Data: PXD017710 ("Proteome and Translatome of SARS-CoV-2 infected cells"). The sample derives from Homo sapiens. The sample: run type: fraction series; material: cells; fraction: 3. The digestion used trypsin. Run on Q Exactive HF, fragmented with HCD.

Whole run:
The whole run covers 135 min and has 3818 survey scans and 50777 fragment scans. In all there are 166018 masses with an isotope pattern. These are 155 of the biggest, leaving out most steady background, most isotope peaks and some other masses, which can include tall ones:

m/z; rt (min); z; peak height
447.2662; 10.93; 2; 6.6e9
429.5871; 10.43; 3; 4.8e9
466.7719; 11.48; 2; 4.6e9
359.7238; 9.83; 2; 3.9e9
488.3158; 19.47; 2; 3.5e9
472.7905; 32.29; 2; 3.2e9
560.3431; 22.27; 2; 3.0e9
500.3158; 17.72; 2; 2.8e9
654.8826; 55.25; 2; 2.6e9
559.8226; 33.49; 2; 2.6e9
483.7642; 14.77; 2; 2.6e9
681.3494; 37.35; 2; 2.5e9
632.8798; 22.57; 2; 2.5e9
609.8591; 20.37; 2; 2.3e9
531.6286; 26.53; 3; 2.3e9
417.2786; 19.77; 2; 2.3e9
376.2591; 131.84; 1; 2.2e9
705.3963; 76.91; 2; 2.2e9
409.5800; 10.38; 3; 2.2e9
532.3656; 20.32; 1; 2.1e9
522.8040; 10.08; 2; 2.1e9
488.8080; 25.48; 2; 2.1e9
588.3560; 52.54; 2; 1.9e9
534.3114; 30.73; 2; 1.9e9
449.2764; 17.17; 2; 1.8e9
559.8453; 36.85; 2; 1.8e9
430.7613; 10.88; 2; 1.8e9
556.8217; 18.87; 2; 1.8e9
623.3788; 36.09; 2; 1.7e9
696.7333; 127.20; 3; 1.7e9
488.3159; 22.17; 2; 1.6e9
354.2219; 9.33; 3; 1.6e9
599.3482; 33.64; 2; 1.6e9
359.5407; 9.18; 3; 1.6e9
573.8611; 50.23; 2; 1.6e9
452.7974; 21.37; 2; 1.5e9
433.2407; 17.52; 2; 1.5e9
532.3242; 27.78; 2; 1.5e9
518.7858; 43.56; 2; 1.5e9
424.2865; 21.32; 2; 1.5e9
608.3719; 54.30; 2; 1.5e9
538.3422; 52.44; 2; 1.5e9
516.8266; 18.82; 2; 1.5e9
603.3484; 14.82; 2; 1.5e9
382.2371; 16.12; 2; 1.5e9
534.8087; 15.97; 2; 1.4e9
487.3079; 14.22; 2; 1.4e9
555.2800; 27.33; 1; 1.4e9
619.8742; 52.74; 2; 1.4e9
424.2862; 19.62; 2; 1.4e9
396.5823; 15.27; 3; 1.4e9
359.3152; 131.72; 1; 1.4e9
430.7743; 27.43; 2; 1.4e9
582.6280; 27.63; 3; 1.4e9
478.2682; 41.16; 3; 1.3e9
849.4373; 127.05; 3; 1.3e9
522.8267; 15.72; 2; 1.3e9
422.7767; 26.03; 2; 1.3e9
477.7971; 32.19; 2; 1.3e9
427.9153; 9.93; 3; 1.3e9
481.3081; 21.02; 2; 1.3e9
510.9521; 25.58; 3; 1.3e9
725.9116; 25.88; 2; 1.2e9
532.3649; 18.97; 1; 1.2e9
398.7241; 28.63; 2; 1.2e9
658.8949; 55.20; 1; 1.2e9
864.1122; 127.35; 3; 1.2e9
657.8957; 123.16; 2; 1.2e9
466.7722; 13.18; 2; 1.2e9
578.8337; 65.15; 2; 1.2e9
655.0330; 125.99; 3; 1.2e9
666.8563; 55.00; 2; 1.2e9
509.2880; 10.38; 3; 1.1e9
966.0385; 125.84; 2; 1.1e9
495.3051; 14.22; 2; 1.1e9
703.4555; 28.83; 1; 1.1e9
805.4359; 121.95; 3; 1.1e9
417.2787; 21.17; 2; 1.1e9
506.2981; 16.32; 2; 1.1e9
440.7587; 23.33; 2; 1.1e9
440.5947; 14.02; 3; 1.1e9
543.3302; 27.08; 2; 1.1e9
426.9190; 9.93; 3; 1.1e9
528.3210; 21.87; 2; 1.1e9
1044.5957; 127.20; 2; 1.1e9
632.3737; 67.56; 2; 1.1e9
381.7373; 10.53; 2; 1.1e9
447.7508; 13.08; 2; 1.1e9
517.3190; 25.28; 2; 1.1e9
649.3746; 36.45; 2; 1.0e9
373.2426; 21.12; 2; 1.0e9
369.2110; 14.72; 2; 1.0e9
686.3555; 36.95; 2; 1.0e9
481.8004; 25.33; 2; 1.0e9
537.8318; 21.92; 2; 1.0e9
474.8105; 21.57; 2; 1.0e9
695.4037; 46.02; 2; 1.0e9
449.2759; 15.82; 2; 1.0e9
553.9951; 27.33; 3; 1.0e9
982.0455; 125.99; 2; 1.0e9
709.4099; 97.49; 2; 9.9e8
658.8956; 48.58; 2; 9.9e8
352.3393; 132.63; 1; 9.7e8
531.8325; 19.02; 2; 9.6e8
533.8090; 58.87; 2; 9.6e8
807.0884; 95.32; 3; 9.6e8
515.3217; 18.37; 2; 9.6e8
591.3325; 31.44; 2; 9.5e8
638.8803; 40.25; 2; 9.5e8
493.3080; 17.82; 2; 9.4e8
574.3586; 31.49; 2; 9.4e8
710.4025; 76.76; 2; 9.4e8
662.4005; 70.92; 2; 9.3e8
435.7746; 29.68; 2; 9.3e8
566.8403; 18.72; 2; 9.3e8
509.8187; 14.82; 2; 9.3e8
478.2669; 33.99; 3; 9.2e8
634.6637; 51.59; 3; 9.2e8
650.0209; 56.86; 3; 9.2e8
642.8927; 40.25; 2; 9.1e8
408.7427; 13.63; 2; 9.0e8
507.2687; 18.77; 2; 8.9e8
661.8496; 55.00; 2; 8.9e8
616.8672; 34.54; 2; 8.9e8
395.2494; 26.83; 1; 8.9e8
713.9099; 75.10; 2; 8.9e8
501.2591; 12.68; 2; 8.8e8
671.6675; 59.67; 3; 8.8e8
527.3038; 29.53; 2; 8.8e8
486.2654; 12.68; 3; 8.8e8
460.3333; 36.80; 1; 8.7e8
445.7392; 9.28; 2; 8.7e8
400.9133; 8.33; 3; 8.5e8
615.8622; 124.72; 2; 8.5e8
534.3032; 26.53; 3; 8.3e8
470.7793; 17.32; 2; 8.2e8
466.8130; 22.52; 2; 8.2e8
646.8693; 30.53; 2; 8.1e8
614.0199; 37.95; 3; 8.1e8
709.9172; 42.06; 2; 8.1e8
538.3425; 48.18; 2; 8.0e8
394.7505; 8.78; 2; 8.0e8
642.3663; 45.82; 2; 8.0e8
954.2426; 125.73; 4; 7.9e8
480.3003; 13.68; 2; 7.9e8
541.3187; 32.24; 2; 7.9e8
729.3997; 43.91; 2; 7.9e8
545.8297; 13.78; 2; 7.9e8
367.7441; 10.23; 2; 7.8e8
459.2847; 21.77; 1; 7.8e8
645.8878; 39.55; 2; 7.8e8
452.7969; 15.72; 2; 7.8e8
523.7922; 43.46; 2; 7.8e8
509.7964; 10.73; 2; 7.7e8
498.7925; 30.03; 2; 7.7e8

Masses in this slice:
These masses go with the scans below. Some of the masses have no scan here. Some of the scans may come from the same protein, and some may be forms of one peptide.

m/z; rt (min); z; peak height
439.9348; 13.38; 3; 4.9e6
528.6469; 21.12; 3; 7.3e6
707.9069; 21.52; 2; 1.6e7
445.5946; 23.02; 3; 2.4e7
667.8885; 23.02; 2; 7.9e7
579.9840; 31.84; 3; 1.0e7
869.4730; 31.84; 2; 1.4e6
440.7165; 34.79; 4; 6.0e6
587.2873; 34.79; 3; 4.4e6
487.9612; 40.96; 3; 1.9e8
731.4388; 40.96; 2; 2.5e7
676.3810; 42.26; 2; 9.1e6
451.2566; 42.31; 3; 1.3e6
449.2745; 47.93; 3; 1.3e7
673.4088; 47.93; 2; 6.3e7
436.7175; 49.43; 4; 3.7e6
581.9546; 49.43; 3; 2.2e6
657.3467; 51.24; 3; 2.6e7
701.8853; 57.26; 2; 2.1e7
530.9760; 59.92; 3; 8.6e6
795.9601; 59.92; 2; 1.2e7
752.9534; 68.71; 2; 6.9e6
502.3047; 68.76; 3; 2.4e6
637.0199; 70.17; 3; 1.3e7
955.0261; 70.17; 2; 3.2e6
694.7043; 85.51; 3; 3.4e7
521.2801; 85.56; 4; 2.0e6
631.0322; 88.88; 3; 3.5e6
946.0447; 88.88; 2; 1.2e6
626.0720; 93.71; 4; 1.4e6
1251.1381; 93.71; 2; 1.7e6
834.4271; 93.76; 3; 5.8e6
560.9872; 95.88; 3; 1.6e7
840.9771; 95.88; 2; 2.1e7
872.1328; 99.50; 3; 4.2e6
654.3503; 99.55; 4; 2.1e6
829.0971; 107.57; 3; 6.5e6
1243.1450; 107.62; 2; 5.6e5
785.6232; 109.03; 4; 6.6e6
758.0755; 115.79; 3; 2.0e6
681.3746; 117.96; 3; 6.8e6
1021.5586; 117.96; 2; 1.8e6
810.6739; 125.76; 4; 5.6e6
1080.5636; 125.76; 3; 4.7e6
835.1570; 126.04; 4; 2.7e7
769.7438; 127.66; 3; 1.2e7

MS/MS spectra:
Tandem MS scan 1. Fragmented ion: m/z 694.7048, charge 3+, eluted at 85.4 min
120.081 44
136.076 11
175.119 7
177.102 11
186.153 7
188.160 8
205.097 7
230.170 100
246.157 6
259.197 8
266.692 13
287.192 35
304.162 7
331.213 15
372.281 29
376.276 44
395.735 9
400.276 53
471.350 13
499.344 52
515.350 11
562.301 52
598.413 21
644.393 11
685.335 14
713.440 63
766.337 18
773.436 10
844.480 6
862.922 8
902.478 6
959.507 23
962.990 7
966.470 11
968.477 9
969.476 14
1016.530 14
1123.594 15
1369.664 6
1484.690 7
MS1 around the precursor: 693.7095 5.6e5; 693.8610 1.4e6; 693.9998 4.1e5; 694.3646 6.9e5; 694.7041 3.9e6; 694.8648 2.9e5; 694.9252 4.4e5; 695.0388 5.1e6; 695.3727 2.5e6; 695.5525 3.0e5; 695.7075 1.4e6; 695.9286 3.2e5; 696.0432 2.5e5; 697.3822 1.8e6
Top hit: [TMT6plex]-GLVVDMDGFEEERK[TMT6plex] - secure, 99%
Peak identities: F immonium (120.081), GF-CO internal (177.102), GF internal (205.097), whole tag (230.170), a1 (259.197), y2++ (266.692), b1 (287.192), y3++ (331.213), a2 (372.281), y1 (376.276), y4++ (395.735), b2 (400.276), a3 (471.350), b3 (499.344), y2-NH3 (515.350), y7++ (562.301), b4 (598.413), y3-NH3 (644.393), y9++ (685.335), b5 (713.440), y4-NH3 (773.436), b6 (844.480), y5-NH3 (902.478), b7 (959.507), b8 (1016.530), y7 (1123.594), y9 (1369.664), y10 (1484.690)

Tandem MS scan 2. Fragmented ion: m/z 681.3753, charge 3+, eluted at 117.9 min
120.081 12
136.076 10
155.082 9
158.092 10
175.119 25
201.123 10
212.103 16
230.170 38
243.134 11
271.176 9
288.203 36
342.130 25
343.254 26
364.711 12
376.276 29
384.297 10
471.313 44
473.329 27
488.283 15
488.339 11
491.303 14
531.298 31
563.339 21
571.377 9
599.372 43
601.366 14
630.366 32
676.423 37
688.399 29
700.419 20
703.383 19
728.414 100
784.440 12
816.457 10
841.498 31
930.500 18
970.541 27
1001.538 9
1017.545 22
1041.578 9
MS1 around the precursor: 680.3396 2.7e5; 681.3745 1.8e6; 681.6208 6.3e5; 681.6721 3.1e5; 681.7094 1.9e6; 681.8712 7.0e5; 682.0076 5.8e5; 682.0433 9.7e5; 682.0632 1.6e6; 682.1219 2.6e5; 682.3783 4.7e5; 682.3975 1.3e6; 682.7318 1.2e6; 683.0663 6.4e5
Top hit: [TMT6plex]-LQQELEAANQSLAELR - secure, 99%
Peak identities: y1-NH3 (158.092), y1 (175.119), SL internal (201.123), whole tag (230.170), EL internal (243.134), y2-NH3 (271.176), y2 (288.203), b1 (343.254), b2 (471.313), y4 (488.283), a3 (571.377), b3 (599.372), y5 (601.366), y6 (688.399), a4 (700.419), b4 (728.414), y7 (816.457), b5 (841.498), y8 (930.500), b6 (970.541), y9 (1001.538), b7 (1041.578)

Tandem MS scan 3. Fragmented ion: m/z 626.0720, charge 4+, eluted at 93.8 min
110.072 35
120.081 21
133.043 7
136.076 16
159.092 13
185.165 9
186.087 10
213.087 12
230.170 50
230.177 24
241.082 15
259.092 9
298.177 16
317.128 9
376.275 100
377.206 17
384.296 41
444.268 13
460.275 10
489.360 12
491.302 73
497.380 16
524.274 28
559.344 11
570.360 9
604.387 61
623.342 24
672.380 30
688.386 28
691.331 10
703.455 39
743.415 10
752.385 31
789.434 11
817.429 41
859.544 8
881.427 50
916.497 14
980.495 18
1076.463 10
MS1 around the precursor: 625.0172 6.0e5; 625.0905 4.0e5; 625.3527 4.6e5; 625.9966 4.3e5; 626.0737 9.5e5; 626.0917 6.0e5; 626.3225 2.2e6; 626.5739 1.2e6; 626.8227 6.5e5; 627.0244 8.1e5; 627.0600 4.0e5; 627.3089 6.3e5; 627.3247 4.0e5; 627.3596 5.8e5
Top hit: [TMT6plex]-M[Oxidation]FVEEVSTGQEC[Carbamidomethyl]GVVLDK[TMT6plex] - secure, 99%
Peak identities: F immonium (120.081), C(cam) immonium (133.043), GQ internal (186.087), whole tag (230.170), EE-H2O internal (241.082), EE internal (259.092), C[Carbamidomethyl]GV internal (317.128), y1 (376.275), b1 (377.206), b2-CH4SO (460.275), y2 (491.302), b2 (524.274), b3-CH4SO (559.344), y3 (604.387), b3 (623.342), b4-CH4SO (688.386), y4 (703.455), b4 (752.385), b5-CH4SO (817.429), y6 (859.544), b5 (881.427), b6-CH4SO (916.497), b6 (980.495)

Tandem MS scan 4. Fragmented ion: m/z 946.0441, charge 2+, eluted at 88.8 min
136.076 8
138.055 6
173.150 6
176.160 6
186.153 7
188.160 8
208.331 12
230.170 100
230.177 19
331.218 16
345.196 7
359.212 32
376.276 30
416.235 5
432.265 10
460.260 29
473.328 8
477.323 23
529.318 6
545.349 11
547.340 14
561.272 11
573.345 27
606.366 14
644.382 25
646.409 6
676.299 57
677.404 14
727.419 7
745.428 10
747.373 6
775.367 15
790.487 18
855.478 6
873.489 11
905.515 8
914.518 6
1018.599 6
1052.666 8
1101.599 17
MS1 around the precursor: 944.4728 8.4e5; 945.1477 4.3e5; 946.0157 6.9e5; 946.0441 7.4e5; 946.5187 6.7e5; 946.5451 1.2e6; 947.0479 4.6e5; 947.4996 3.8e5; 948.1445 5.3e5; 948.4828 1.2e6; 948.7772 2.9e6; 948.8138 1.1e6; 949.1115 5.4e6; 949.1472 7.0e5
Top hit: [TMT6plex]-ETLATQLDLAETK[TMT6plex] - secure, 99%
Peak identities: whole tag (230.170), a1 (331.218), b1 (359.212), y1 (376.276), a2 (432.265), b2 (460.260), y2 (477.323), a3 (545.349), b3 (573.345), y3 (606.366), b4 (644.382), y4 (677.404), b5-H2O (727.419), b5 (745.428), y5 (790.487), b6-H2O (855.478), b6 (873.489), y6 (905.515), y7 (1018.599), b8 (1101.599)

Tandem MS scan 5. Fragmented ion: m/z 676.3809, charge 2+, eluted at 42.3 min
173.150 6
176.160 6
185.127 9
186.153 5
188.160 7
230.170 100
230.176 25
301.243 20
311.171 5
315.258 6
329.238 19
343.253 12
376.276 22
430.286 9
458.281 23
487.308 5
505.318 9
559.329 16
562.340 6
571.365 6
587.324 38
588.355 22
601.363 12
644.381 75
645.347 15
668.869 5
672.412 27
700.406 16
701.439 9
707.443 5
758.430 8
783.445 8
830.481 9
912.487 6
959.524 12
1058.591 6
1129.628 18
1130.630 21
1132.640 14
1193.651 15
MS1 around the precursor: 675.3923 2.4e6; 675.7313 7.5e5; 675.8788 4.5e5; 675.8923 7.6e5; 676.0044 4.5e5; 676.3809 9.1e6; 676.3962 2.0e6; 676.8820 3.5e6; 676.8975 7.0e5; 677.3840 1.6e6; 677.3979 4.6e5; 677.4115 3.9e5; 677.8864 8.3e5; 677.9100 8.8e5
Top hit: [TMT6plex]-VEEIM[Oxidation]EK[TMT6plex] - secure, 99%
Peak identities: whole tag (230.170), a1 (301.243), b1 (329.238), y1 (376.276), a2 (430.286), b2 (458.281), y2-H2O (487.308), y2 (505.318), a3 (559.329), b3 (587.324), y3-CH4SO (588.355), precursor-CH4SO++ (644.381), a4 (672.412), b4 (700.406), y4-CH4SO (701.439), b5-CH4SO (783.445), y5-CH4SO (830.481), b6-CH4SO (912.487), y6-CH4SO (959.524)

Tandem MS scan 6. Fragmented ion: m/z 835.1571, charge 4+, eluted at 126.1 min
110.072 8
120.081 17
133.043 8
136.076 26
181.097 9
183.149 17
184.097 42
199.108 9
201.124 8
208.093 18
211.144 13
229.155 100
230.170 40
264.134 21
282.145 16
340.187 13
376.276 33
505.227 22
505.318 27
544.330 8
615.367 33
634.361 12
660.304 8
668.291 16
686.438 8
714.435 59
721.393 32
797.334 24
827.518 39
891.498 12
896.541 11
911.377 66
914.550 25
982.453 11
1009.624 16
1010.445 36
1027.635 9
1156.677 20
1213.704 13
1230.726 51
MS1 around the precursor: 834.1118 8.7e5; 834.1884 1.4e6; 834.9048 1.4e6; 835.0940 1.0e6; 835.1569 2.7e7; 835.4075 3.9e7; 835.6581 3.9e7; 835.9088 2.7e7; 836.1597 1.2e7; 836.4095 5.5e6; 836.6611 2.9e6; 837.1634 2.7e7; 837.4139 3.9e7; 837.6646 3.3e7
Top hit: [TMT6plex]-C[Carbamidomethyl]DYENVPTTVFTPLEYGAC[Carbamidomethyl]GLSEEK[TMT6plex] - probable, 90%
Peak identities: F immonium (120.081), C(cam) immonium (133.043), Y immonium (136.076), whole tag (230.170), PLE internal (340.187), y1 (376.276), b2 (505.227), y2 (505.318), y3 (634.361), b3 (668.291), y4 (721.393), b4 (797.334), y6 (891.498), b5 (911.377), a6 (982.453), b6 (1010.445)

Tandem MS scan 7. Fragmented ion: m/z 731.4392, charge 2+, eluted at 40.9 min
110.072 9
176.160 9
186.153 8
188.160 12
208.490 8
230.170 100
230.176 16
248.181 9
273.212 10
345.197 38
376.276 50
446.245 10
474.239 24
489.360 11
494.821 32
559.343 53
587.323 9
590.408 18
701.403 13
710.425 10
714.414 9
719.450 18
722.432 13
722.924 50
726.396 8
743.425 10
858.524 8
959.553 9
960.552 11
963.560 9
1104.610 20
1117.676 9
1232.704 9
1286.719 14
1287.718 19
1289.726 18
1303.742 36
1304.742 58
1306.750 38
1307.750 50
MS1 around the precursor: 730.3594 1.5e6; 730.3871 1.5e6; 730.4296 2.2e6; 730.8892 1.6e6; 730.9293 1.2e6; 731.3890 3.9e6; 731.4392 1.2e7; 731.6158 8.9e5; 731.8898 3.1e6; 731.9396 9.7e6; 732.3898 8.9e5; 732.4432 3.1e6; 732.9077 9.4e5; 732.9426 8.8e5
Top hit: [TMT6plex]-DELRETLK[TMT6plex] - secure, 99%
Peak identities: whole tag (230.170), b1 (345.197), y1 (376.276), a2 (446.245), b2 (474.239), y2 (489.360), y6++ (494.821), y7++ (559.343), b3 (587.323), y3 (590.408), y4 (719.450), precursor-H2O++ (722.432), precursor-NH3++ (722.924), b4-NH3 (726.396), b4 (743.425), y5-NH3 (858.524), y7 (1117.676)

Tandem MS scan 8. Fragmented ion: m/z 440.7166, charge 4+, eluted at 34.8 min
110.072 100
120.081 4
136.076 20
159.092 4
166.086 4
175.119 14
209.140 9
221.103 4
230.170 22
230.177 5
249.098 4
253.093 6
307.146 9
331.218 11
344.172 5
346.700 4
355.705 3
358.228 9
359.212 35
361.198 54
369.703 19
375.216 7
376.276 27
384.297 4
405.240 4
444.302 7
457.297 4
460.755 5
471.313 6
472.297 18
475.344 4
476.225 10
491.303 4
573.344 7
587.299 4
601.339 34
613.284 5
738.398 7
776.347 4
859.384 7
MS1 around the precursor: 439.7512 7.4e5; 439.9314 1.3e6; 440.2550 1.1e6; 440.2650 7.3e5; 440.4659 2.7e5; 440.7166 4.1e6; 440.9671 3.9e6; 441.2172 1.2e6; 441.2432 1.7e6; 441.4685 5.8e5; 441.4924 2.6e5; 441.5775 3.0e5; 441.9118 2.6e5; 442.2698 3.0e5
Top hit: [TMT6plex]-EIEHVM[Oxidation]YHDWR - secure, 99%
Peak identities: H immonium (110.072), Y immonium (136.076), W immonium (159.092), y1 (175.119), whole tag (230.170), HD internal (253.093), y4++ (307.146), a1 (331.218), y2-NH3 (344.172), b1 (359.212), y2 (361.198), b4++ (369.703), a2 (444.302), b2 (472.297), y3 (476.225), a3 (573.344), b3 (601.339), y4 (613.284), b4 (738.398), y5 (776.347), y6-CH4SO (859.384)

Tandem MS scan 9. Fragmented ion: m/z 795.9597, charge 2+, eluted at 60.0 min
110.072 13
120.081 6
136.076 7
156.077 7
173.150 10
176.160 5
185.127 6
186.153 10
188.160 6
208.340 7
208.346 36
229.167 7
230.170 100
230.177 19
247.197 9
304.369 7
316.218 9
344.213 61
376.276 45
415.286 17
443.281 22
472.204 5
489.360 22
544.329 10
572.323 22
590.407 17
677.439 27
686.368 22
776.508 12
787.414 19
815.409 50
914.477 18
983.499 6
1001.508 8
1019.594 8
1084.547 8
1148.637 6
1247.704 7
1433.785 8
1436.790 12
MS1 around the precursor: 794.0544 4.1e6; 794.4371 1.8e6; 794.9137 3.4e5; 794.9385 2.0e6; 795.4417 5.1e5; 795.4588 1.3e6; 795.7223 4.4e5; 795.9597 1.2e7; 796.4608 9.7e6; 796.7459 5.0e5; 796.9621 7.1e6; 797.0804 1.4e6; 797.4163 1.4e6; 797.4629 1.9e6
Top hit: [TMT6plex]-NVENEVSTLK[TMT6plex] - secure, 99%
Peak identities: whole tag (230.170), a1 (316.218), b1 (344.213), y1 (376.276), a2 (415.286), b2 (443.281), VENE internal (472.204), y2 (489.360), a3 (544.329), b3 (572.323), y3 (590.407), y4 (677.439), b4 (686.368), y5 (776.508), a5 (787.414), b5 (815.409), b6 (914.477), b7-H2O (983.499), b7 (1001.508), y7 (1019.594), b8-H2O (1084.547), y8 (1148.637), y9 (1247.704)

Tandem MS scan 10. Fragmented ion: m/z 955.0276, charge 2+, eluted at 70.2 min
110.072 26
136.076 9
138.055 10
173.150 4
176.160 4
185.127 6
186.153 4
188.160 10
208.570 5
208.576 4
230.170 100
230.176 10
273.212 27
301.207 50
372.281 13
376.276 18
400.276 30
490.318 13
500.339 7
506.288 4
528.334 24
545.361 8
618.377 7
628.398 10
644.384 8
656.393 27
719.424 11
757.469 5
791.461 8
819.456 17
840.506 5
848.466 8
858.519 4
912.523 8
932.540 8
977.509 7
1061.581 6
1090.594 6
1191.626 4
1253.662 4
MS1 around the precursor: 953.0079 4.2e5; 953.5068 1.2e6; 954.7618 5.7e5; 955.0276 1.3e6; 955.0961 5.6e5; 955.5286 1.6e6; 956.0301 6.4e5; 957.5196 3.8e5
Top hit: [TMT6plex]-AVQQYLEETQNK[TMT6plex] - secure, 99%
Peak identities: Y immonium (136.076), whole tag (230.170), a1 (273.212), b1 (301.207), a2 (372.281), y1 (376.276), b2 (400.276), y2 (490.318), a3 (500.339), b3 (528.334), y3 (618.377), a4 (628.398), b4 (656.393), y4 (719.424), a5 (791.461), b5 (819.456), y5 (848.466), b6 (932.540), y6 (977.509), b7 (1061.581), y7 (1090.594), y8 (1253.662)

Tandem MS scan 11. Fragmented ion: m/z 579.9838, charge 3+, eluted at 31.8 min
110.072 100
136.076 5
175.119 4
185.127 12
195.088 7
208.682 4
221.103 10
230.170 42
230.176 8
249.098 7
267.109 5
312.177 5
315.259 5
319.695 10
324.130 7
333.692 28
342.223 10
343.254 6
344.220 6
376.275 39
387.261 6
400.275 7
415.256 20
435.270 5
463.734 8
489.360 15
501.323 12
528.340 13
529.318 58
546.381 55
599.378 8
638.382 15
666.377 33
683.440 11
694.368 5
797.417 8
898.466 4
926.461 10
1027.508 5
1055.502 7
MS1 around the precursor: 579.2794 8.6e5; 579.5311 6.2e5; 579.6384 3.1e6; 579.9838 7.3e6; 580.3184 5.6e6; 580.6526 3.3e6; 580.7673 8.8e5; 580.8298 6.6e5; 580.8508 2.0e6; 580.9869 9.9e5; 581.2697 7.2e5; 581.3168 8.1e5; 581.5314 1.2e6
Top hit: [TMT6plex]-IGEHMEEHGIK[TMT6plex] - secure, 99%
Peak identities: H immonium (110.072), HG internal (195.088), whole tag (230.170), EH-H2O internal (249.098), EH internal (267.109), a1 (315.259), GEH internal (324.130), b4++ (333.692), y4++ (342.223), b1 (343.254), y1 (376.275), b2 (400.275), b6++ (463.734), y2 (489.360), a3 (501.323), b3 (529.318), y3 (546.381), a4 (638.382), b4 (666.377), y4 (683.440), b5 (797.417), a6 (898.466), b6 (926.461), a7 (1027.508), b7 (1055.502)

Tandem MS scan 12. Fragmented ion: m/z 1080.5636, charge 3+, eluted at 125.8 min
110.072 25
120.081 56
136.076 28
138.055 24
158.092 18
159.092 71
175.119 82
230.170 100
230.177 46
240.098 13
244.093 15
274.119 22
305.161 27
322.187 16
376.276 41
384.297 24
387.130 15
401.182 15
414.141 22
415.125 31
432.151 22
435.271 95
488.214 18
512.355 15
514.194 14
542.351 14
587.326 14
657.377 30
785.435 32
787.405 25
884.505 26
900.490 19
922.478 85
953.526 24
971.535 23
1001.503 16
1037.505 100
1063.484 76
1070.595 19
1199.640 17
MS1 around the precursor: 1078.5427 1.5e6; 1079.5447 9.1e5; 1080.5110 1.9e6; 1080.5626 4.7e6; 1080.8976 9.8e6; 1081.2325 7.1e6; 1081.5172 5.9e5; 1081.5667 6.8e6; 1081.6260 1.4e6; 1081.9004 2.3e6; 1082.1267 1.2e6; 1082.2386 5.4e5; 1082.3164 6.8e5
Top hit: [TMT6plex]-ALQDQVSIQSADAQEQVEGLLAENNALR - probable, 90%
Peak identities: y1-NH3 (158.092), y1 (175.119), whole tag (230.170), b3 (542.351), y5 (587.326), b4 (657.377), b5 (785.435), y7 (787.405), b6 (884.505), y8 (900.490), b7-H2O (953.526), b7 (971.535), y10 (1070.595), y11 (1199.640)

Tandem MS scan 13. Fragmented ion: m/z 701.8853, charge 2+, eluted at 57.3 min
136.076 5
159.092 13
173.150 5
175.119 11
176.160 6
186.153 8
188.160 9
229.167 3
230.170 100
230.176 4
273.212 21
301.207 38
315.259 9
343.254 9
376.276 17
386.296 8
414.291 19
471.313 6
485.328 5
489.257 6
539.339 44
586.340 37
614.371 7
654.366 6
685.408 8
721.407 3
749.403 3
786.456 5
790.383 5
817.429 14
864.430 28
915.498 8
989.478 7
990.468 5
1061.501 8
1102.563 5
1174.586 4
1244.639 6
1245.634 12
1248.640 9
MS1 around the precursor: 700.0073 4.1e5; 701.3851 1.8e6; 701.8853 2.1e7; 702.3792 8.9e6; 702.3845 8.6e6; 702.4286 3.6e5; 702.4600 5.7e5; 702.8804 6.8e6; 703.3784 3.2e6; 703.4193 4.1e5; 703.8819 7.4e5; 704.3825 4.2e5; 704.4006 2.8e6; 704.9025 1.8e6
Top hit: [TMT6plex]-ALGDYDYK[TMT6plex] - secure, 99%
Peak identities: Y immonium (136.076), whole tag (230.170), a1 (273.212), b1 (301.207), y1 (376.276), a2 (386.296), b2 (414.291), b3 (471.313), y2 (539.339), b4 (586.340), y3 (654.366), a5 (721.407), b5 (749.403), y4 (817.429), b6 (864.430), y6 (989.478), y7 (1102.563)

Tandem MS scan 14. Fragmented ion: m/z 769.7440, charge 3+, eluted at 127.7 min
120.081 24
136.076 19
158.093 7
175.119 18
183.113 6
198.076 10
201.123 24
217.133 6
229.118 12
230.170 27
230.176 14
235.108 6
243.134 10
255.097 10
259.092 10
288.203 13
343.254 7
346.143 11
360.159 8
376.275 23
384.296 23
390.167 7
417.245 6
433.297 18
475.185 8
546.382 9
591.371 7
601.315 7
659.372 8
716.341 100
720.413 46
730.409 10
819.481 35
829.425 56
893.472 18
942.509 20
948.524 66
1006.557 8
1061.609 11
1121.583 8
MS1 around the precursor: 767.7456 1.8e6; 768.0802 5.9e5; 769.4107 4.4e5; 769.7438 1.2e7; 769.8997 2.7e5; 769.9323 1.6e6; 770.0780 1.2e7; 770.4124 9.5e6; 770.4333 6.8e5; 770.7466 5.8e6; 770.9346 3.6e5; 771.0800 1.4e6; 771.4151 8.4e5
Top hit: [TMT6plex]-GAGGEDLIMLDIYAIEELR - secure, 99%
Peak identities: Y immonium (136.076), y1-NH3 (158.093), y1 (175.119), DL-CO internal (201.123), DL internal (229.118), whole tag (230.170), YA internal (235.108), IE internal (243.134), EE internal (259.092), y2 (288.203), MLD internal (360.159), y3 (417.245), b5 (601.315), y5 (659.372), b6 (716.341), y6 (730.409), b7 (829.425), y7 (893.472), b8 (942.509), y8 (1006.557), y9 (1121.583)

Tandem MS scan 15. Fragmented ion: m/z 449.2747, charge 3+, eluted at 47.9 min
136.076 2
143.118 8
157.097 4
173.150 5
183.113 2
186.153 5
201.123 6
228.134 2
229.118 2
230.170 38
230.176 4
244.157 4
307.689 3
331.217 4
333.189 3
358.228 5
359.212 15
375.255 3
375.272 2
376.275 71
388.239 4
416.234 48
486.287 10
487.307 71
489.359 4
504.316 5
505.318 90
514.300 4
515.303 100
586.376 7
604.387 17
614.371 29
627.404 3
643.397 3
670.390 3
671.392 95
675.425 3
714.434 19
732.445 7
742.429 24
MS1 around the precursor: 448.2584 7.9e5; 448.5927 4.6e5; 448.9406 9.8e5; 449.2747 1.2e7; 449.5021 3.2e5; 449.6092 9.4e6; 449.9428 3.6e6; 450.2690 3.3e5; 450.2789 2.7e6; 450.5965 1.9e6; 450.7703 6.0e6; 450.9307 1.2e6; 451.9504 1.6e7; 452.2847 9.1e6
Top hit: [TMT6plex]-EGVVGAVEK[TMT6plex] - secure, 99%
Peak identities: GV internal (157.097), VE-CO internal (201.123), VGA internal (228.134), VE internal (229.118), whole tag (230.170), y2-H2O++ (244.157), a1 (331.217), b1 (359.212), y1 (376.275), a2 (388.239), b2 (416.234), a3 (487.307), y2 (505.318), b3 (515.303), y3-H2O (586.376), y3 (604.387), b4 (614.371), a5 (643.397), b5 (671.392), y4 (675.425), y5-H2O (714.434), y5 (732.445), b6 (742.429)

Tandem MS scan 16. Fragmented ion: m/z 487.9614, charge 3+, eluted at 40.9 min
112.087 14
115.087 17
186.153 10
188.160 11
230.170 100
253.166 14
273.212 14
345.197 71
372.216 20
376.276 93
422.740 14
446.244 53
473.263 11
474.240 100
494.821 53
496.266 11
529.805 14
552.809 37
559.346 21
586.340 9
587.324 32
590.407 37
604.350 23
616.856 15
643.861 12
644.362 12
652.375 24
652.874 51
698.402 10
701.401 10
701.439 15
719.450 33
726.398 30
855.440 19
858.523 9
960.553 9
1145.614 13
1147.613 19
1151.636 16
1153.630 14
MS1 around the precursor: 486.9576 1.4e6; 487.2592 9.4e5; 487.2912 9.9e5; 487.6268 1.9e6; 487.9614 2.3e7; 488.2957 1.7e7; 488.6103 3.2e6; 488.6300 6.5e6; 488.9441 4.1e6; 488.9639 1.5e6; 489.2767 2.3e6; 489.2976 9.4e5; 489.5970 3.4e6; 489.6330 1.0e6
Same neutral mass as scan 7, in a different charge state and at about the same time. The peaks in common include that scan's b1, b2, b3, y1, y3, y4, y6++ and y7++.
Top hit: [TMT6plex]-DELRETLK[TMT6plex] - secure, 99%
Peak identities: R-NH3 immonium (112.087), whole tag (230.170), b1 (345.197), b4++ (372.216), y1 (376.276), a2 (446.244), b2 (474.240), y6++ (494.821), y7++ (559.346), b3 (587.324), y3 (590.407), y4-H2O (701.439), y4 (719.450), b4-NH3 (726.398), b5-NH3 (855.440), y5-NH3 (858.523)

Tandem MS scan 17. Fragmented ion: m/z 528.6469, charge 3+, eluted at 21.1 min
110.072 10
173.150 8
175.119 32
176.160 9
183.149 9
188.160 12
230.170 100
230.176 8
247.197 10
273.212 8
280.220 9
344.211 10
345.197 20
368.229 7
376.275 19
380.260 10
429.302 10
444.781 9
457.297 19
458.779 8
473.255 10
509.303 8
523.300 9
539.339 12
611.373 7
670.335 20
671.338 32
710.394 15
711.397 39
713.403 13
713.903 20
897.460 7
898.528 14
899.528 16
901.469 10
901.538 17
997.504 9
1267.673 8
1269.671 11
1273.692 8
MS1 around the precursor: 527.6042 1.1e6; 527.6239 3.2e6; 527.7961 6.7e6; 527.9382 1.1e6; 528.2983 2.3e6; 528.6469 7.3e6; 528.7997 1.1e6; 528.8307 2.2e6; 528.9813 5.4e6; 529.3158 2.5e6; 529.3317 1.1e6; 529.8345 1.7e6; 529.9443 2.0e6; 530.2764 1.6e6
Top hit: [TMT6plex]-K[TMT6plex]AEEEYK[TMT6plex] - probable, 90%
Peak identities: whole tag (230.170), y1 (376.275), b4++ (458.779), b5++ (523.300), y2 (539.339), b4-NH3 (899.528), y6 (997.504)

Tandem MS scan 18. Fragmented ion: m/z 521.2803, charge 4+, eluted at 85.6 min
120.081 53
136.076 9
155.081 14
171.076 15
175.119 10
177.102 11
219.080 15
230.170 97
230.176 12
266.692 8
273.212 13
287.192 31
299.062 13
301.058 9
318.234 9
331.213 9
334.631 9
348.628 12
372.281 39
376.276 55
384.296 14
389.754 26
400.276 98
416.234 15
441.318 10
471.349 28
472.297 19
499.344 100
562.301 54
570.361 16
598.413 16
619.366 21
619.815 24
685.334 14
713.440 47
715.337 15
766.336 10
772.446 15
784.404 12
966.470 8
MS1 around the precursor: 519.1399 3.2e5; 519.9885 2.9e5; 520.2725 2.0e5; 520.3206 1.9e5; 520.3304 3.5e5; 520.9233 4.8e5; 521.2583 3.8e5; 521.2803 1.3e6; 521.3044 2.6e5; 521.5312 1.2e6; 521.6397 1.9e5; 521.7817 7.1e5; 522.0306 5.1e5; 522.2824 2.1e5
The same neutral mass as scan 1, at another charge and at about the same time. Recurring here: that scan's b3, b4, b5, y1, y2++, y3++, y7++ and y9++.
Top hit: [TMT6plex]-GLVVDMDGFEEERK[TMT6plex] - secure, 99%
Peak identities: F immonium (120.081), whole tag (230.170), y2++ (266.692), b1 (287.192), y3++ (331.213), a2 (372.281), y1 (376.276), b2 (400.276), a3 (471.349), b3 (499.344), y7++ (562.301), b4 (598.413), y8++ (619.815), y9++ (685.334), b5 (713.440), y4-H2O (772.446)

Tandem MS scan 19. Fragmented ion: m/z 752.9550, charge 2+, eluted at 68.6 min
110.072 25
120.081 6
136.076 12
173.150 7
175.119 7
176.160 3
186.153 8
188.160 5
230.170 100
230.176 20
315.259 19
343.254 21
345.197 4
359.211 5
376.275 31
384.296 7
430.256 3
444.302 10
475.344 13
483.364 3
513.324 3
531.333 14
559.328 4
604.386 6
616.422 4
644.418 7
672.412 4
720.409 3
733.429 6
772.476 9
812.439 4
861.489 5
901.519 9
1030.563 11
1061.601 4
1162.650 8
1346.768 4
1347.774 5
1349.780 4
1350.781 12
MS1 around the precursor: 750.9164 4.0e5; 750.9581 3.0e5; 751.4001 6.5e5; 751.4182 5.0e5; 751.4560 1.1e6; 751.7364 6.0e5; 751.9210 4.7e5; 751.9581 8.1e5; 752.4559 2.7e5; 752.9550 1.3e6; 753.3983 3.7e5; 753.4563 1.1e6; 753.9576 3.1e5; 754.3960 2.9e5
Top hit: [TMT6plex]-ITSLQEEVK[TMT6plex] - secure, 99%
Peak identities: whole tag (230.170), a1 (315.259), b1 (343.254), y1 (376.275), b2 (444.302), y2 (475.344), b3-H2O (513.324), b3 (531.333), y3 (604.386), a4 (616.422), b4 (644.418), y4 (733.429), b5 (772.476), y5 (861.489), b6 (901.519), b7 (1030.563), y7 (1061.601), y8 (1162.650)

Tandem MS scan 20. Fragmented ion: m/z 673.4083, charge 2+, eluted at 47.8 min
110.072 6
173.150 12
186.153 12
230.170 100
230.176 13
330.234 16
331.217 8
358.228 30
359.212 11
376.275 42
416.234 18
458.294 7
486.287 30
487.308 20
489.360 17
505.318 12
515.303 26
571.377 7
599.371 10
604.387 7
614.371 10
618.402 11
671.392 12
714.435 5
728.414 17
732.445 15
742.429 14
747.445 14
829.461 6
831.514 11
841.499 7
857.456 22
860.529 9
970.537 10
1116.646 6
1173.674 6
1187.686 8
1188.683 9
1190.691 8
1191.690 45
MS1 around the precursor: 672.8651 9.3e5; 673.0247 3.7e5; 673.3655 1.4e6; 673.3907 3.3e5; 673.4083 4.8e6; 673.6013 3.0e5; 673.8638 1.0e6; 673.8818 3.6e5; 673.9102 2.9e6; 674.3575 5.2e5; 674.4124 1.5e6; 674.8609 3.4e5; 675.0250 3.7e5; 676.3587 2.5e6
Same neutral mass as scan 15, in a different charge state and at about the same time. Shared peaks include that scan's b3, b4, b5, b6, y1, y2, y3 and y5.
Top hit: [TMT6plex]-EGVVGAVEK[TMT6plex] - secure, 99%
Peak identities: whole tag (230.170), a1 (331.217), b1 (359.212), y1 (376.275), b2 (416.234), a3 (487.308), y2 (505.318), b3 (515.303), y3 (604.387), b4 (614.371), b5 (671.392), y5-H2O (714.435), y5 (732.445), b6 (742.429), y6 (831.514), b7 (841.499), b8 (970.537)

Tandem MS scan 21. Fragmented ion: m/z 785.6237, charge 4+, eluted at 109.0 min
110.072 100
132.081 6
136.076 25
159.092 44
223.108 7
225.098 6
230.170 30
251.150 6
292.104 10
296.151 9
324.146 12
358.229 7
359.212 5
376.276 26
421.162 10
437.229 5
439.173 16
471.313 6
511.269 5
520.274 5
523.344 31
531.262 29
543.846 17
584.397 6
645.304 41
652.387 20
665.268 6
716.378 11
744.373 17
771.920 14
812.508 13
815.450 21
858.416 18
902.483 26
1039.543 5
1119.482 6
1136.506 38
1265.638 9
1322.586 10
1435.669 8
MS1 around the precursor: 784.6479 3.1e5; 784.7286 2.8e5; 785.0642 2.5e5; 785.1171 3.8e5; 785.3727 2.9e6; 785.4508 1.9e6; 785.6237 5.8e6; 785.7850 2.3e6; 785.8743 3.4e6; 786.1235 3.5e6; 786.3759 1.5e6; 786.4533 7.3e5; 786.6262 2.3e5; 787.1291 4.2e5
Top hit: not identified

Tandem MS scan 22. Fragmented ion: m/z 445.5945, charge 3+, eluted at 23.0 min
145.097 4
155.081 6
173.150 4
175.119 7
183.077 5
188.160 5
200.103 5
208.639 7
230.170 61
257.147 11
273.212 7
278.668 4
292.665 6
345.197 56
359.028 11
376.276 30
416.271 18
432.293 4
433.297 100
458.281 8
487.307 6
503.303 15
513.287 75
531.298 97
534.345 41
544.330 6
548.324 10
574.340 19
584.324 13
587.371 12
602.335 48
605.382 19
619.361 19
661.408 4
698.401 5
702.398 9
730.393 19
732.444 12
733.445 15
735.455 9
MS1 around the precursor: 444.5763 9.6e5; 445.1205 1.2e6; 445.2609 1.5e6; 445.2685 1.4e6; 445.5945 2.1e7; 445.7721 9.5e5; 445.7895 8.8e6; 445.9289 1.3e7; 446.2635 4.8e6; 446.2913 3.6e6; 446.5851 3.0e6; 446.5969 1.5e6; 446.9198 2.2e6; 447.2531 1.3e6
Top hit: [TMT6plex]-DVSAQATGK[TMT6plex] - secure, 99%
Peak identities: AQ internal (200.103), y2-NH3++ (208.639), whole tag (230.170), b1 (345.197), y1 (376.276), a2 (416.271), y2 (433.297), a3 (503.303), b3-H2O (513.287), b3 (531.298), y3 (534.345), a4 (574.340), b4-H2O (584.324), y4-H2O (587.371), b4 (602.335), y4 (605.382), a5 (702.398), b5 (730.393), y5 (733.445)

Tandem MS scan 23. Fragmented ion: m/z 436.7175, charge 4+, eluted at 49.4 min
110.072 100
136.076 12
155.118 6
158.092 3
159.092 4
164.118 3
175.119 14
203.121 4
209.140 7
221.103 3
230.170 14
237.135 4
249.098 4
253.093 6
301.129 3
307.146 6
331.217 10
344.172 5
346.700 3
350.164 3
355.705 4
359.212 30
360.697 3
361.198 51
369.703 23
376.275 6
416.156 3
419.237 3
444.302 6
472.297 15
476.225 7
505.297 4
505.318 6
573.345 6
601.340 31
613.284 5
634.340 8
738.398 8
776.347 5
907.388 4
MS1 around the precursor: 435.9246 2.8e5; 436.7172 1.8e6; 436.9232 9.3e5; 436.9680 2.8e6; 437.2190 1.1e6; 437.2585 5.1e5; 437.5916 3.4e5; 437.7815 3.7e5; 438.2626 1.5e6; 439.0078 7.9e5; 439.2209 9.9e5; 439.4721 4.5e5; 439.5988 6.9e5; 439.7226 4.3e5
Relative to scan 8, the neutral mass is about 16.00 Da lighter. Shared peaks include scan 8's b4, b4++, y1, y2, y3, y4, y4++ and y5.
Top hit: [TMT6plex]-EIEHVMYHDWR - secure, 99%
Peak identities: H immonium (110.072), Y immonium (136.076), y1-NH3 (158.092), W immonium (159.092), y1 (175.119), HV-CO internal (209.140), whole tag (230.170), HV internal (237.135), HD internal (253.093), YH internal (301.129), y4++ (307.146), a1 (331.217), y2-NH3 (344.172), b1 (359.212), b4-H2O++ (360.697), y2 (361.198), b4++ (369.703), YHD internal (416.156), b5++ (419.237), a2 (444.302), b2 (472.297), y3 (476.225), a3 (573.345), b3 (601.340), y4 (613.284), b4 (738.398), y5 (776.347), y6 (907.388)

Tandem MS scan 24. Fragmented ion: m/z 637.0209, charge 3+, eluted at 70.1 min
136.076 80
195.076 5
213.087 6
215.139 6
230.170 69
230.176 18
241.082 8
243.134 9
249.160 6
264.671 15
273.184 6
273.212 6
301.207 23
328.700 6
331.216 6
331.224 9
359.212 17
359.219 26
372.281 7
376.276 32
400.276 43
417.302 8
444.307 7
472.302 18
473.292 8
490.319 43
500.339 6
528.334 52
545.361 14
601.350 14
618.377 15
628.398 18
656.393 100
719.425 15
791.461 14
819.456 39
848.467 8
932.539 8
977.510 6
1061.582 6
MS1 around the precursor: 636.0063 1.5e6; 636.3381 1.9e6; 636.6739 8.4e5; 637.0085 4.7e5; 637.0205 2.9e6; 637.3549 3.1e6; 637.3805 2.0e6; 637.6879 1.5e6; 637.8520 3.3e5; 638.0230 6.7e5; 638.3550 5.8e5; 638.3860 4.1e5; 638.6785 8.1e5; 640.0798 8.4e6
The same neutral mass as scan 10, in a different charge state and at about the same time. Shared peaks include scan 10's b6, b7, y1, y2, y3, y4, y5 and y6.
Top hit: [TMT6plex]-AVQQYLEETQNK[TMT6plex] - secure, 99%
Peak identities: Y immonium (136.076), LE-CO internal (215.139), whole tag (230.170), LE internal (243.134), a1 (273.212), b1 (301.207), a2 (372.281), y1 (376.276), b2 (400.276), y2-NH3 (473.292), y2 (490.319), a3 (500.339), b3 (528.334), y3-NH3 (601.350), y3 (618.377), a4 (628.398), b4 (656.393), y4 (719.425), a5 (791.461), b5 (819.456), y5 (848.467), b6 (932.539), y6 (977.510), b7 (1061.582)

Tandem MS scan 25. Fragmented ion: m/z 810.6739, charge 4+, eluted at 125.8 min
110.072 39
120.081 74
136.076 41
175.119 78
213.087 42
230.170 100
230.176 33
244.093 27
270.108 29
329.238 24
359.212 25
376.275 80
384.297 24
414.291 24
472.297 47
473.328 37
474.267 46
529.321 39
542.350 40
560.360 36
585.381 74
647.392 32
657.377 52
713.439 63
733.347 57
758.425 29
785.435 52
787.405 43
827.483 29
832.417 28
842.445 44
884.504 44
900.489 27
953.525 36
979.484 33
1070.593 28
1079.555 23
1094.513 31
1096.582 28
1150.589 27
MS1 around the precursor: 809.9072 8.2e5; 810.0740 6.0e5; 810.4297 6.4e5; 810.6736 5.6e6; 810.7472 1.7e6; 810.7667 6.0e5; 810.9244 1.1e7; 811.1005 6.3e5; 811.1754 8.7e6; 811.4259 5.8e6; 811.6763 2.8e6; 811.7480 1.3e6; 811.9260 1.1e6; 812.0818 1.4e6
The same neutral mass as scan 12, at another charge and at about the same time. Shared peaks include that scan's b3, b4, b5, b6, y1, y7, y8 and y10.
Top hit: [TMT6plex]-ALQDQVSIQSADAQEQVEGLLAENNALR - probable, 90%
Peak identities: y1 (175.119), whole tag (230.170), b2 (414.291), b3 (542.350), b4 (657.377), b5 (785.435), y7 (787.405), b6 (884.504), y8 (900.489), b7-H2O (953.525), y10 (1070.593)

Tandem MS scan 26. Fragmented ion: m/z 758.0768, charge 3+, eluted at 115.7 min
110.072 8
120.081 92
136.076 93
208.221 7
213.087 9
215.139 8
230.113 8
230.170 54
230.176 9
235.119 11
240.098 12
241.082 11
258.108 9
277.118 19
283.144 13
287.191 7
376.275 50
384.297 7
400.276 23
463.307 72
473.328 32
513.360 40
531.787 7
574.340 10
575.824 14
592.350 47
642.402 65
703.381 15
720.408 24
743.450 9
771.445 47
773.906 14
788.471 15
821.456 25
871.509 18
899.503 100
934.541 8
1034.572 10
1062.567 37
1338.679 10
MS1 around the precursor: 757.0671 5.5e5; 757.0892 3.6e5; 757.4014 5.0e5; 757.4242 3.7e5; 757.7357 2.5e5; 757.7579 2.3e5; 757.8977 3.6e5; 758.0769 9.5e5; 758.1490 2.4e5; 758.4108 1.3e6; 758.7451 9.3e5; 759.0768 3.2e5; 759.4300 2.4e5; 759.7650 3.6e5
Top hit: [TMT6plex]-GLLEEQYFELTQESK[TMT6plex] - secure, 99%
Peak identities: F immonium (120.081), Y immonium (136.076), LT internal (215.139), TQ internal (230.113), whole tag (230.170), EQ-H2O internal (240.098), EQ internal (258.108), FE internal (277.118), b1 (287.191), y1 (376.275), b2 (400.276), y2 (463.307), b3 (513.360), y3-H2O (574.340), y3 (592.350), b4 (642.402), y4-NH3 (703.381), y4 (720.408), a5 (743.450), b5 (771.445), y5 (821.456), a6 (871.509), b6 (899.503), y6 (934.541), a7 (1034.572), b7 (1062.567), b9 (1338.679)

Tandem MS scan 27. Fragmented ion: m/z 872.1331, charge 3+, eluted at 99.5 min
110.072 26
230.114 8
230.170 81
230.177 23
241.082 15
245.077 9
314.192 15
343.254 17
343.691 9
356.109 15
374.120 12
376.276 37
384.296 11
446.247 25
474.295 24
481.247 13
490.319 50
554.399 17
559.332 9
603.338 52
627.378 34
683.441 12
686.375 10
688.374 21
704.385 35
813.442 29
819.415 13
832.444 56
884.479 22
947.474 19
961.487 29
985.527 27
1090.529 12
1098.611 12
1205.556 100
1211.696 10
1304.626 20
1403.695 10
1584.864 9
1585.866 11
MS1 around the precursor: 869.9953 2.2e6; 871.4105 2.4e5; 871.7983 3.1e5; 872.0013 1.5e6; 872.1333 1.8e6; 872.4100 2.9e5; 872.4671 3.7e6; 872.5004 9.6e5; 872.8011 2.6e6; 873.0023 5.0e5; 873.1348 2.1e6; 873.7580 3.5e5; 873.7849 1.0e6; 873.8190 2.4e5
Top hit: [TMT6plex]-LMETQEEDVVLLTAGEHNK[TMT6plex] - secure, 99%
Peak identities: H immonium (110.072), TQ internal (230.114), whole tag (230.170), ED internal (245.077), y3++ (314.192), b1 (343.254), EED-H2O internal (356.109), EED internal (374.120), y1 (376.276), b2 (474.295), y2 (490.319), b3 (603.338), y3 (627.378), b4-H2O (686.375), b4 (704.385), y5 (813.442), b5 (832.444), y6 (884.479), b6 (961.487), y7 (985.527), b7 (1090.529), y8 (1098.611), b8 (1205.556), y9 (1211.696), b9 (1304.626), b10 (1403.695)

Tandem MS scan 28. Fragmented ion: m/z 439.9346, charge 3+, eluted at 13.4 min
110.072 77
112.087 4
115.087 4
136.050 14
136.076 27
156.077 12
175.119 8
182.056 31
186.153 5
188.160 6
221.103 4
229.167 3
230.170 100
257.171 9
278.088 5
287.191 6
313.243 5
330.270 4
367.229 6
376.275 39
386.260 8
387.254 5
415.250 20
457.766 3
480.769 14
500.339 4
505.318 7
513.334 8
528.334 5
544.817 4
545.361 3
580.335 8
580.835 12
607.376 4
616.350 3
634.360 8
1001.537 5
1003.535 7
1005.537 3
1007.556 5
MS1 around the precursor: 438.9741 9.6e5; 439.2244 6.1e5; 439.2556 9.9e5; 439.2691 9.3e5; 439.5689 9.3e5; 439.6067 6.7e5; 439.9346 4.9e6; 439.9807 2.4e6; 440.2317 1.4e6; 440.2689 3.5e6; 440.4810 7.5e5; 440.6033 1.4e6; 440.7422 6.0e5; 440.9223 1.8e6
Top hit: [TMT6plex]-GQIREEK[TMT6plex] - secure, 99%
Peak identities: R-NH3 immonium (112.087), whole tag (230.170), b1 (287.191), y1 (376.275), a2 (387.254), b2 (415.250), a3 (500.339), y2 (505.318), b3 (528.334), y3-H2O (616.350), y3 (634.360)

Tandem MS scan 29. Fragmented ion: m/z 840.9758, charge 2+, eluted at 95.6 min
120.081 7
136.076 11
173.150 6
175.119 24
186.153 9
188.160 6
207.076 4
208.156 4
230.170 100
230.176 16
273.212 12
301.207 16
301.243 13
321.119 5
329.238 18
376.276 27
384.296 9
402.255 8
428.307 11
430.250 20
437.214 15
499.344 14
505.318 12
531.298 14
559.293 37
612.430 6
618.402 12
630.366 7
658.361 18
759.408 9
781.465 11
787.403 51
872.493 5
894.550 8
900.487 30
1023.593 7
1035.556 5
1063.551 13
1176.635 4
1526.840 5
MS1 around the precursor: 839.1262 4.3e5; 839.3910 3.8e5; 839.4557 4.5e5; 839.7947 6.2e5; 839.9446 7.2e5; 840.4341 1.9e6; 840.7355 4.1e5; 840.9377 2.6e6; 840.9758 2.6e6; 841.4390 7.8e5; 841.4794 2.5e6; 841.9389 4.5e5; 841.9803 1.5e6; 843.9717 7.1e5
Top hit: [TMT6plex]-AEEVELYLEK[TMT6plex] - secure, 99%
Peak identities: Y immonium (136.076), whole tag (230.170), a1 (273.212), b1 (301.207), y1 (376.276), a2 (402.255), b2 (430.250), y2 (505.318), a3 (531.298), b3 (559.293), y3 (618.402), a4 (630.366), b4 (658.361), a5 (759.408), y4 (781.465), b5 (787.403), a6 (872.493), y5 (894.550), b6 (900.487), y6 (1023.593), a7 (1035.556), b7 (1063.551), b8 (1176.635)

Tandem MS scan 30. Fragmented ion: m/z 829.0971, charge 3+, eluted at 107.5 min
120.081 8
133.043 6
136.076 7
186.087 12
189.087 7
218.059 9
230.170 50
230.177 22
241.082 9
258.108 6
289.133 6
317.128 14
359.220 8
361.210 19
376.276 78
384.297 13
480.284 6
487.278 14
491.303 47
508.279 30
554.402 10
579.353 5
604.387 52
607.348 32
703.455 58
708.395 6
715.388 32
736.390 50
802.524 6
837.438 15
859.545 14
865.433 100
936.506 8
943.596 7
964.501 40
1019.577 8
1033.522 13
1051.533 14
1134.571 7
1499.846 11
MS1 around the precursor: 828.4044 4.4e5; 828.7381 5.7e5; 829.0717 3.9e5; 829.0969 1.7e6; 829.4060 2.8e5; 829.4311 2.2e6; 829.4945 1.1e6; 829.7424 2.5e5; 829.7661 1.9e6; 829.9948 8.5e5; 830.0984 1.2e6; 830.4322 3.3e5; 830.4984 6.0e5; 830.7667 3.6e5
Relative to scan 3, this peptide measures about 15.99 Da lighter. The peaks in common include scan 3's y1, y2, y3, y4 and y6. Moved by the same mass: scan 3's b1 to 361.210, b2 to 508.279, b3 to 607.348, b4 to 736.390, b5 to 865.433.
Top hit: [TMT6plex]-MFVEEVSTGQEC[Carbamidomethyl]GVVLDK[TMT6plex] - secure, 99%
Peak identities: F immonium (120.081), C(cam) immonium (133.043), GQ internal (186.087), ST internal (189.087), C[Carbamidomethyl]G internal (218.059), whole tag (230.170), QE internal (258.108), C[Carbamidomethyl]GV internal (317.128), b1 (361.210), y1 (376.276), a2 (480.284), y2 (491.303), b2 (508.279), a3 (579.353), y3 (604.387), b3 (607.348), y4 (703.455), a4 (708.395), b4 (736.390), y5 (802.524), a5 (837.438), y6 (859.545), b5 (865.433), a6 (936.506), b6 (964.501), y7 (1019.577), b7-H2O (1033.522), b7 (1051.533), b8-H2O (1134.571)

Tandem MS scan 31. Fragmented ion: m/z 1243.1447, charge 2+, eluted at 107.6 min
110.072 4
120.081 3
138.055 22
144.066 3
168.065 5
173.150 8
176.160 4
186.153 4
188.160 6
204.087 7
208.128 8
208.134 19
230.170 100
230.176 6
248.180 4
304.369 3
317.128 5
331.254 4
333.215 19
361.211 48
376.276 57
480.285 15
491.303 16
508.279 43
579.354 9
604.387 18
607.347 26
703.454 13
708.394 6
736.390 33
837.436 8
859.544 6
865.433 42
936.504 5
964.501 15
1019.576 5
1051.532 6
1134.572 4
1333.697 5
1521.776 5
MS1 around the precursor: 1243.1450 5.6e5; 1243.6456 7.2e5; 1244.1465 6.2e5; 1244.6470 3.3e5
The same neutral mass as scan 30, at another charge and at about the same time. The peaks in common include scan 30's b6, b7, y1, y2, y3, y4, y6 and y7.
Top hit: [TMT6plex]-MFVEEVSTGQEC[Carbamidomethyl]GVVLDK[TMT6plex] - secure, 99%
Peak identities: F immonium (120.081), whole tag (230.170), C[Carbamidomethyl]GV internal (317.128), a1 (333.215), b1 (361.211), y1 (376.276), a2 (480.285), y2 (491.303), b2 (508.279), a3 (579.354), y3 (604.387), b3 (607.347), y4 (703.454), a4 (708.394), b4 (736.390), a5 (837.436), y6 (859.544), b5 (865.433), a6 (936.504), b6 (964.501), y7 (1019.576), b7 (1051.532), b8-H2O (1134.572), y10 (1333.697), y12 (1521.776)

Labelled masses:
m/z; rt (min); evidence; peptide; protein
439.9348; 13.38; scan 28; [TMT6plex]-GQIREEK[TMT6plex]; GRIPAP1
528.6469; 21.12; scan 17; [TMT6plex]-K[TMT6plex]AEEEYK[TMT6plex]; ROCK1
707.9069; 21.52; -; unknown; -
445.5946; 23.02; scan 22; [TMT6plex]-DVSAQATGK[TMT6plex]; AARS1
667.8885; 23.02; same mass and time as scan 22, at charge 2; [TMT6plex]-DVSAQATGK[TMT6plex]; AARS1
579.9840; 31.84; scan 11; [TMT6plex]-IGEHMEEHGIK[TMT6plex]; TXNRD1
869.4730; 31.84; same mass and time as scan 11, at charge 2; [TMT6plex]-IGEHMEEHGIK[TMT6plex]; TXNRD1
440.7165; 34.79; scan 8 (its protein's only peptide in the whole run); [TMT6plex]-EIEHVM[Oxidation]YHDWR; MRPS34 (rests on one peptide)
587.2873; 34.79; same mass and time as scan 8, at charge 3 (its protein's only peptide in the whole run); [TMT6plex]-EIEHVM[Oxidation]YHDWR; MRPS34 (rests on one peptide)
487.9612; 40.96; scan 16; [TMT6plex]-DELRETLK[TMT6plex]; AARS1
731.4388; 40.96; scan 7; [TMT6plex]-DELRETLK[TMT6plex]; AARS1
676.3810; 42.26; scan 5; [TMT6plex]-VEEIM[Oxidation]EK[TMT6plex]; PPM1B
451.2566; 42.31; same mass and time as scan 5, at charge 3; [TMT6plex]-VEEIM[Oxidation]EK[TMT6plex]; PPM1B
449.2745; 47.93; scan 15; [TMT6plex]-EGVVGAVEK[TMT6plex]; SNCG
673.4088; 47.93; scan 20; [TMT6plex]-EGVVGAVEK[TMT6plex]; SNCG
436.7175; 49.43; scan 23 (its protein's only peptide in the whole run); [TMT6plex]-EIEHVMYHDWR; MRPS34 (rests on one peptide)
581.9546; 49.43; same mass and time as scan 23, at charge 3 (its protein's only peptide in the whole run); [TMT6plex]-EIEHVMYHDWR; MRPS34 (rests on one peptide)
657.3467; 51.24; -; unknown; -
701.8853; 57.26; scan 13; [TMT6plex]-ALGDYDYK[TMT6plex]; PPM1B
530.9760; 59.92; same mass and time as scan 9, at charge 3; [TMT6plex]-NVENEVSTLK[TMT6plex]; ROCK1
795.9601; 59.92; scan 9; [TMT6plex]-NVENEVSTLK[TMT6plex]; ROCK1
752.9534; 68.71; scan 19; [TMT6plex]-ITSLQEEVK[TMT6plex]; ROCK1
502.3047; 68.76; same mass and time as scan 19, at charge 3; [TMT6plex]-ITSLQEEVK[TMT6plex]; ROCK1
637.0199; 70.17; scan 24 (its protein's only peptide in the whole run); [TMT6plex]-AVQQYLEETQNK[TMT6plex]; AKAP7 (rests on one peptide)
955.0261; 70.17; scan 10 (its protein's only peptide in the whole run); [TMT6plex]-AVQQYLEETQNK[TMT6plex]; AKAP7 (rests on one peptide)
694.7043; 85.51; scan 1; [TMT6plex]-GLVVDMDGFEEERK[TMT6plex]; AARS1
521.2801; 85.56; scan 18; [TMT6plex]-GLVVDMDGFEEERK[TMT6plex]; AARS1
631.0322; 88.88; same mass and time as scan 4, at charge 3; [TMT6plex]-ETLATQLDLAETK[TMT6plex]; ROCK1
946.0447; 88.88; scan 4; [TMT6plex]-ETLATQLDLAETK[TMT6plex]; ROCK1
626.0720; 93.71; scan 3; [TMT6plex]-M[Oxidation]FVEEVSTGQEC[Carbamidomethyl]GVVLDK[TMT6plex]; AARS1
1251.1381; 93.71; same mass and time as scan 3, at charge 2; [TMT6plex]-M[Oxidation]FVEEVSTGQEC[Carbamidomethyl]GVVLDK[TMT6plex]; AARS1
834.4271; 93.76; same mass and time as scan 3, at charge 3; [TMT6plex]-M[Oxidation]FVEEVSTGQEC[Carbamidomethyl]GVVLDK[TMT6plex]; AARS1
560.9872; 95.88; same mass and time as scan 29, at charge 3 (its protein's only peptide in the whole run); [TMT6plex]-AEEVELYLEK[TMT6plex]; TMEM87A (rests on one peptide)
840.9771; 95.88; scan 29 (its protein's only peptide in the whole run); [TMT6plex]-AEEVELYLEK[TMT6plex]; TMEM87A (rests on one peptide)
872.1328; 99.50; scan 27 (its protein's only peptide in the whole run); [TMT6plex]-LMETQEEDVVLLTAGEHNK[TMT6plex]; DARS2 (rests on one peptide)
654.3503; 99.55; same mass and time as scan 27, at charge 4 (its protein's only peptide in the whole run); [TMT6plex]-LMETQEEDVVLLTAGEHNK[TMT6plex]; DARS2 (rests on one peptide)
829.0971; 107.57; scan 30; [TMT6plex]-MFVEEVSTGQEC[Carbamidomethyl]GVVLDK[TMT6plex]; AARS1
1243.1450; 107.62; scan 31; [TMT6plex]-MFVEEVSTGQEC[Carbamidomethyl]GVVLDK[TMT6plex]; AARS1
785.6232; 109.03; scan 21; unknown; -
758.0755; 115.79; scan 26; [TMT6plex]-GLLEEQYFELTQESK[TMT6plex]; ROCK1
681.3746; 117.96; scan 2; [TMT6plex]-LQQELEAANQSLAELR; GRIPAP1
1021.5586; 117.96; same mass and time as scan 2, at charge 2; [TMT6plex]-LQQELEAANQSLAELR; GRIPAP1
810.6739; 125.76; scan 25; [TMT6plex]-ALQDQVSIQSADAQEQVEGLLAENNALR; GRIPAP1
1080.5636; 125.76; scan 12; [TMT6plex]-ALQDQVSIQSADAQEQVEGLLAENNALR; GRIPAP1
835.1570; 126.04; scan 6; [TMT6plex]-C[Carbamidomethyl]DYENVPTTVFTPLEYGAC[Carbamidomethyl]GLSEEK[TMT6plex]; TXNRD1
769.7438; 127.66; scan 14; [TMT6plex]-GAGGEDLIMLDIYAIEELR; AARS1

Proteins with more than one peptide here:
- Scans 1, 3, 7, 14, 16, 18, 22, 30 and 31: 5 peptides of Alanine--tRNA ligase, cytoplasmic (AARS1, P49588). These scans cover residues 433-446, 456-474, 514-531, 813-820 and 935-943 of its 968 residues.
- Scans 2, 12, 25 and 28: 3 peptides of GRIP1-associated protein 1 (GRIPAP1, Q4V328). These scans cover residues 281-296, 312-339 and 489-495 of its 841 residues.
- Scans 4, 9, 17, 19 and 26: 5 peptides of Rho-associated protein kinase 1 (ROCK1, Q13464). These scans cover residues 511-520, 631-639, 886-898, 907-921 and 968-974 of its 1354 residues.
- Scans 5 and 13: 2 peptides of Protein phosphatase 1B (PPM1B, O75688). These scans cover residues 201-208 and 320-326 of its 479 residues.
- Scans 6 and 11: 2 peptides of Thioredoxin reductase 1, cytoplasmic (TXNRD1, Q16881). These scans cover residues 386-396 and 515-539 of its 649 residues.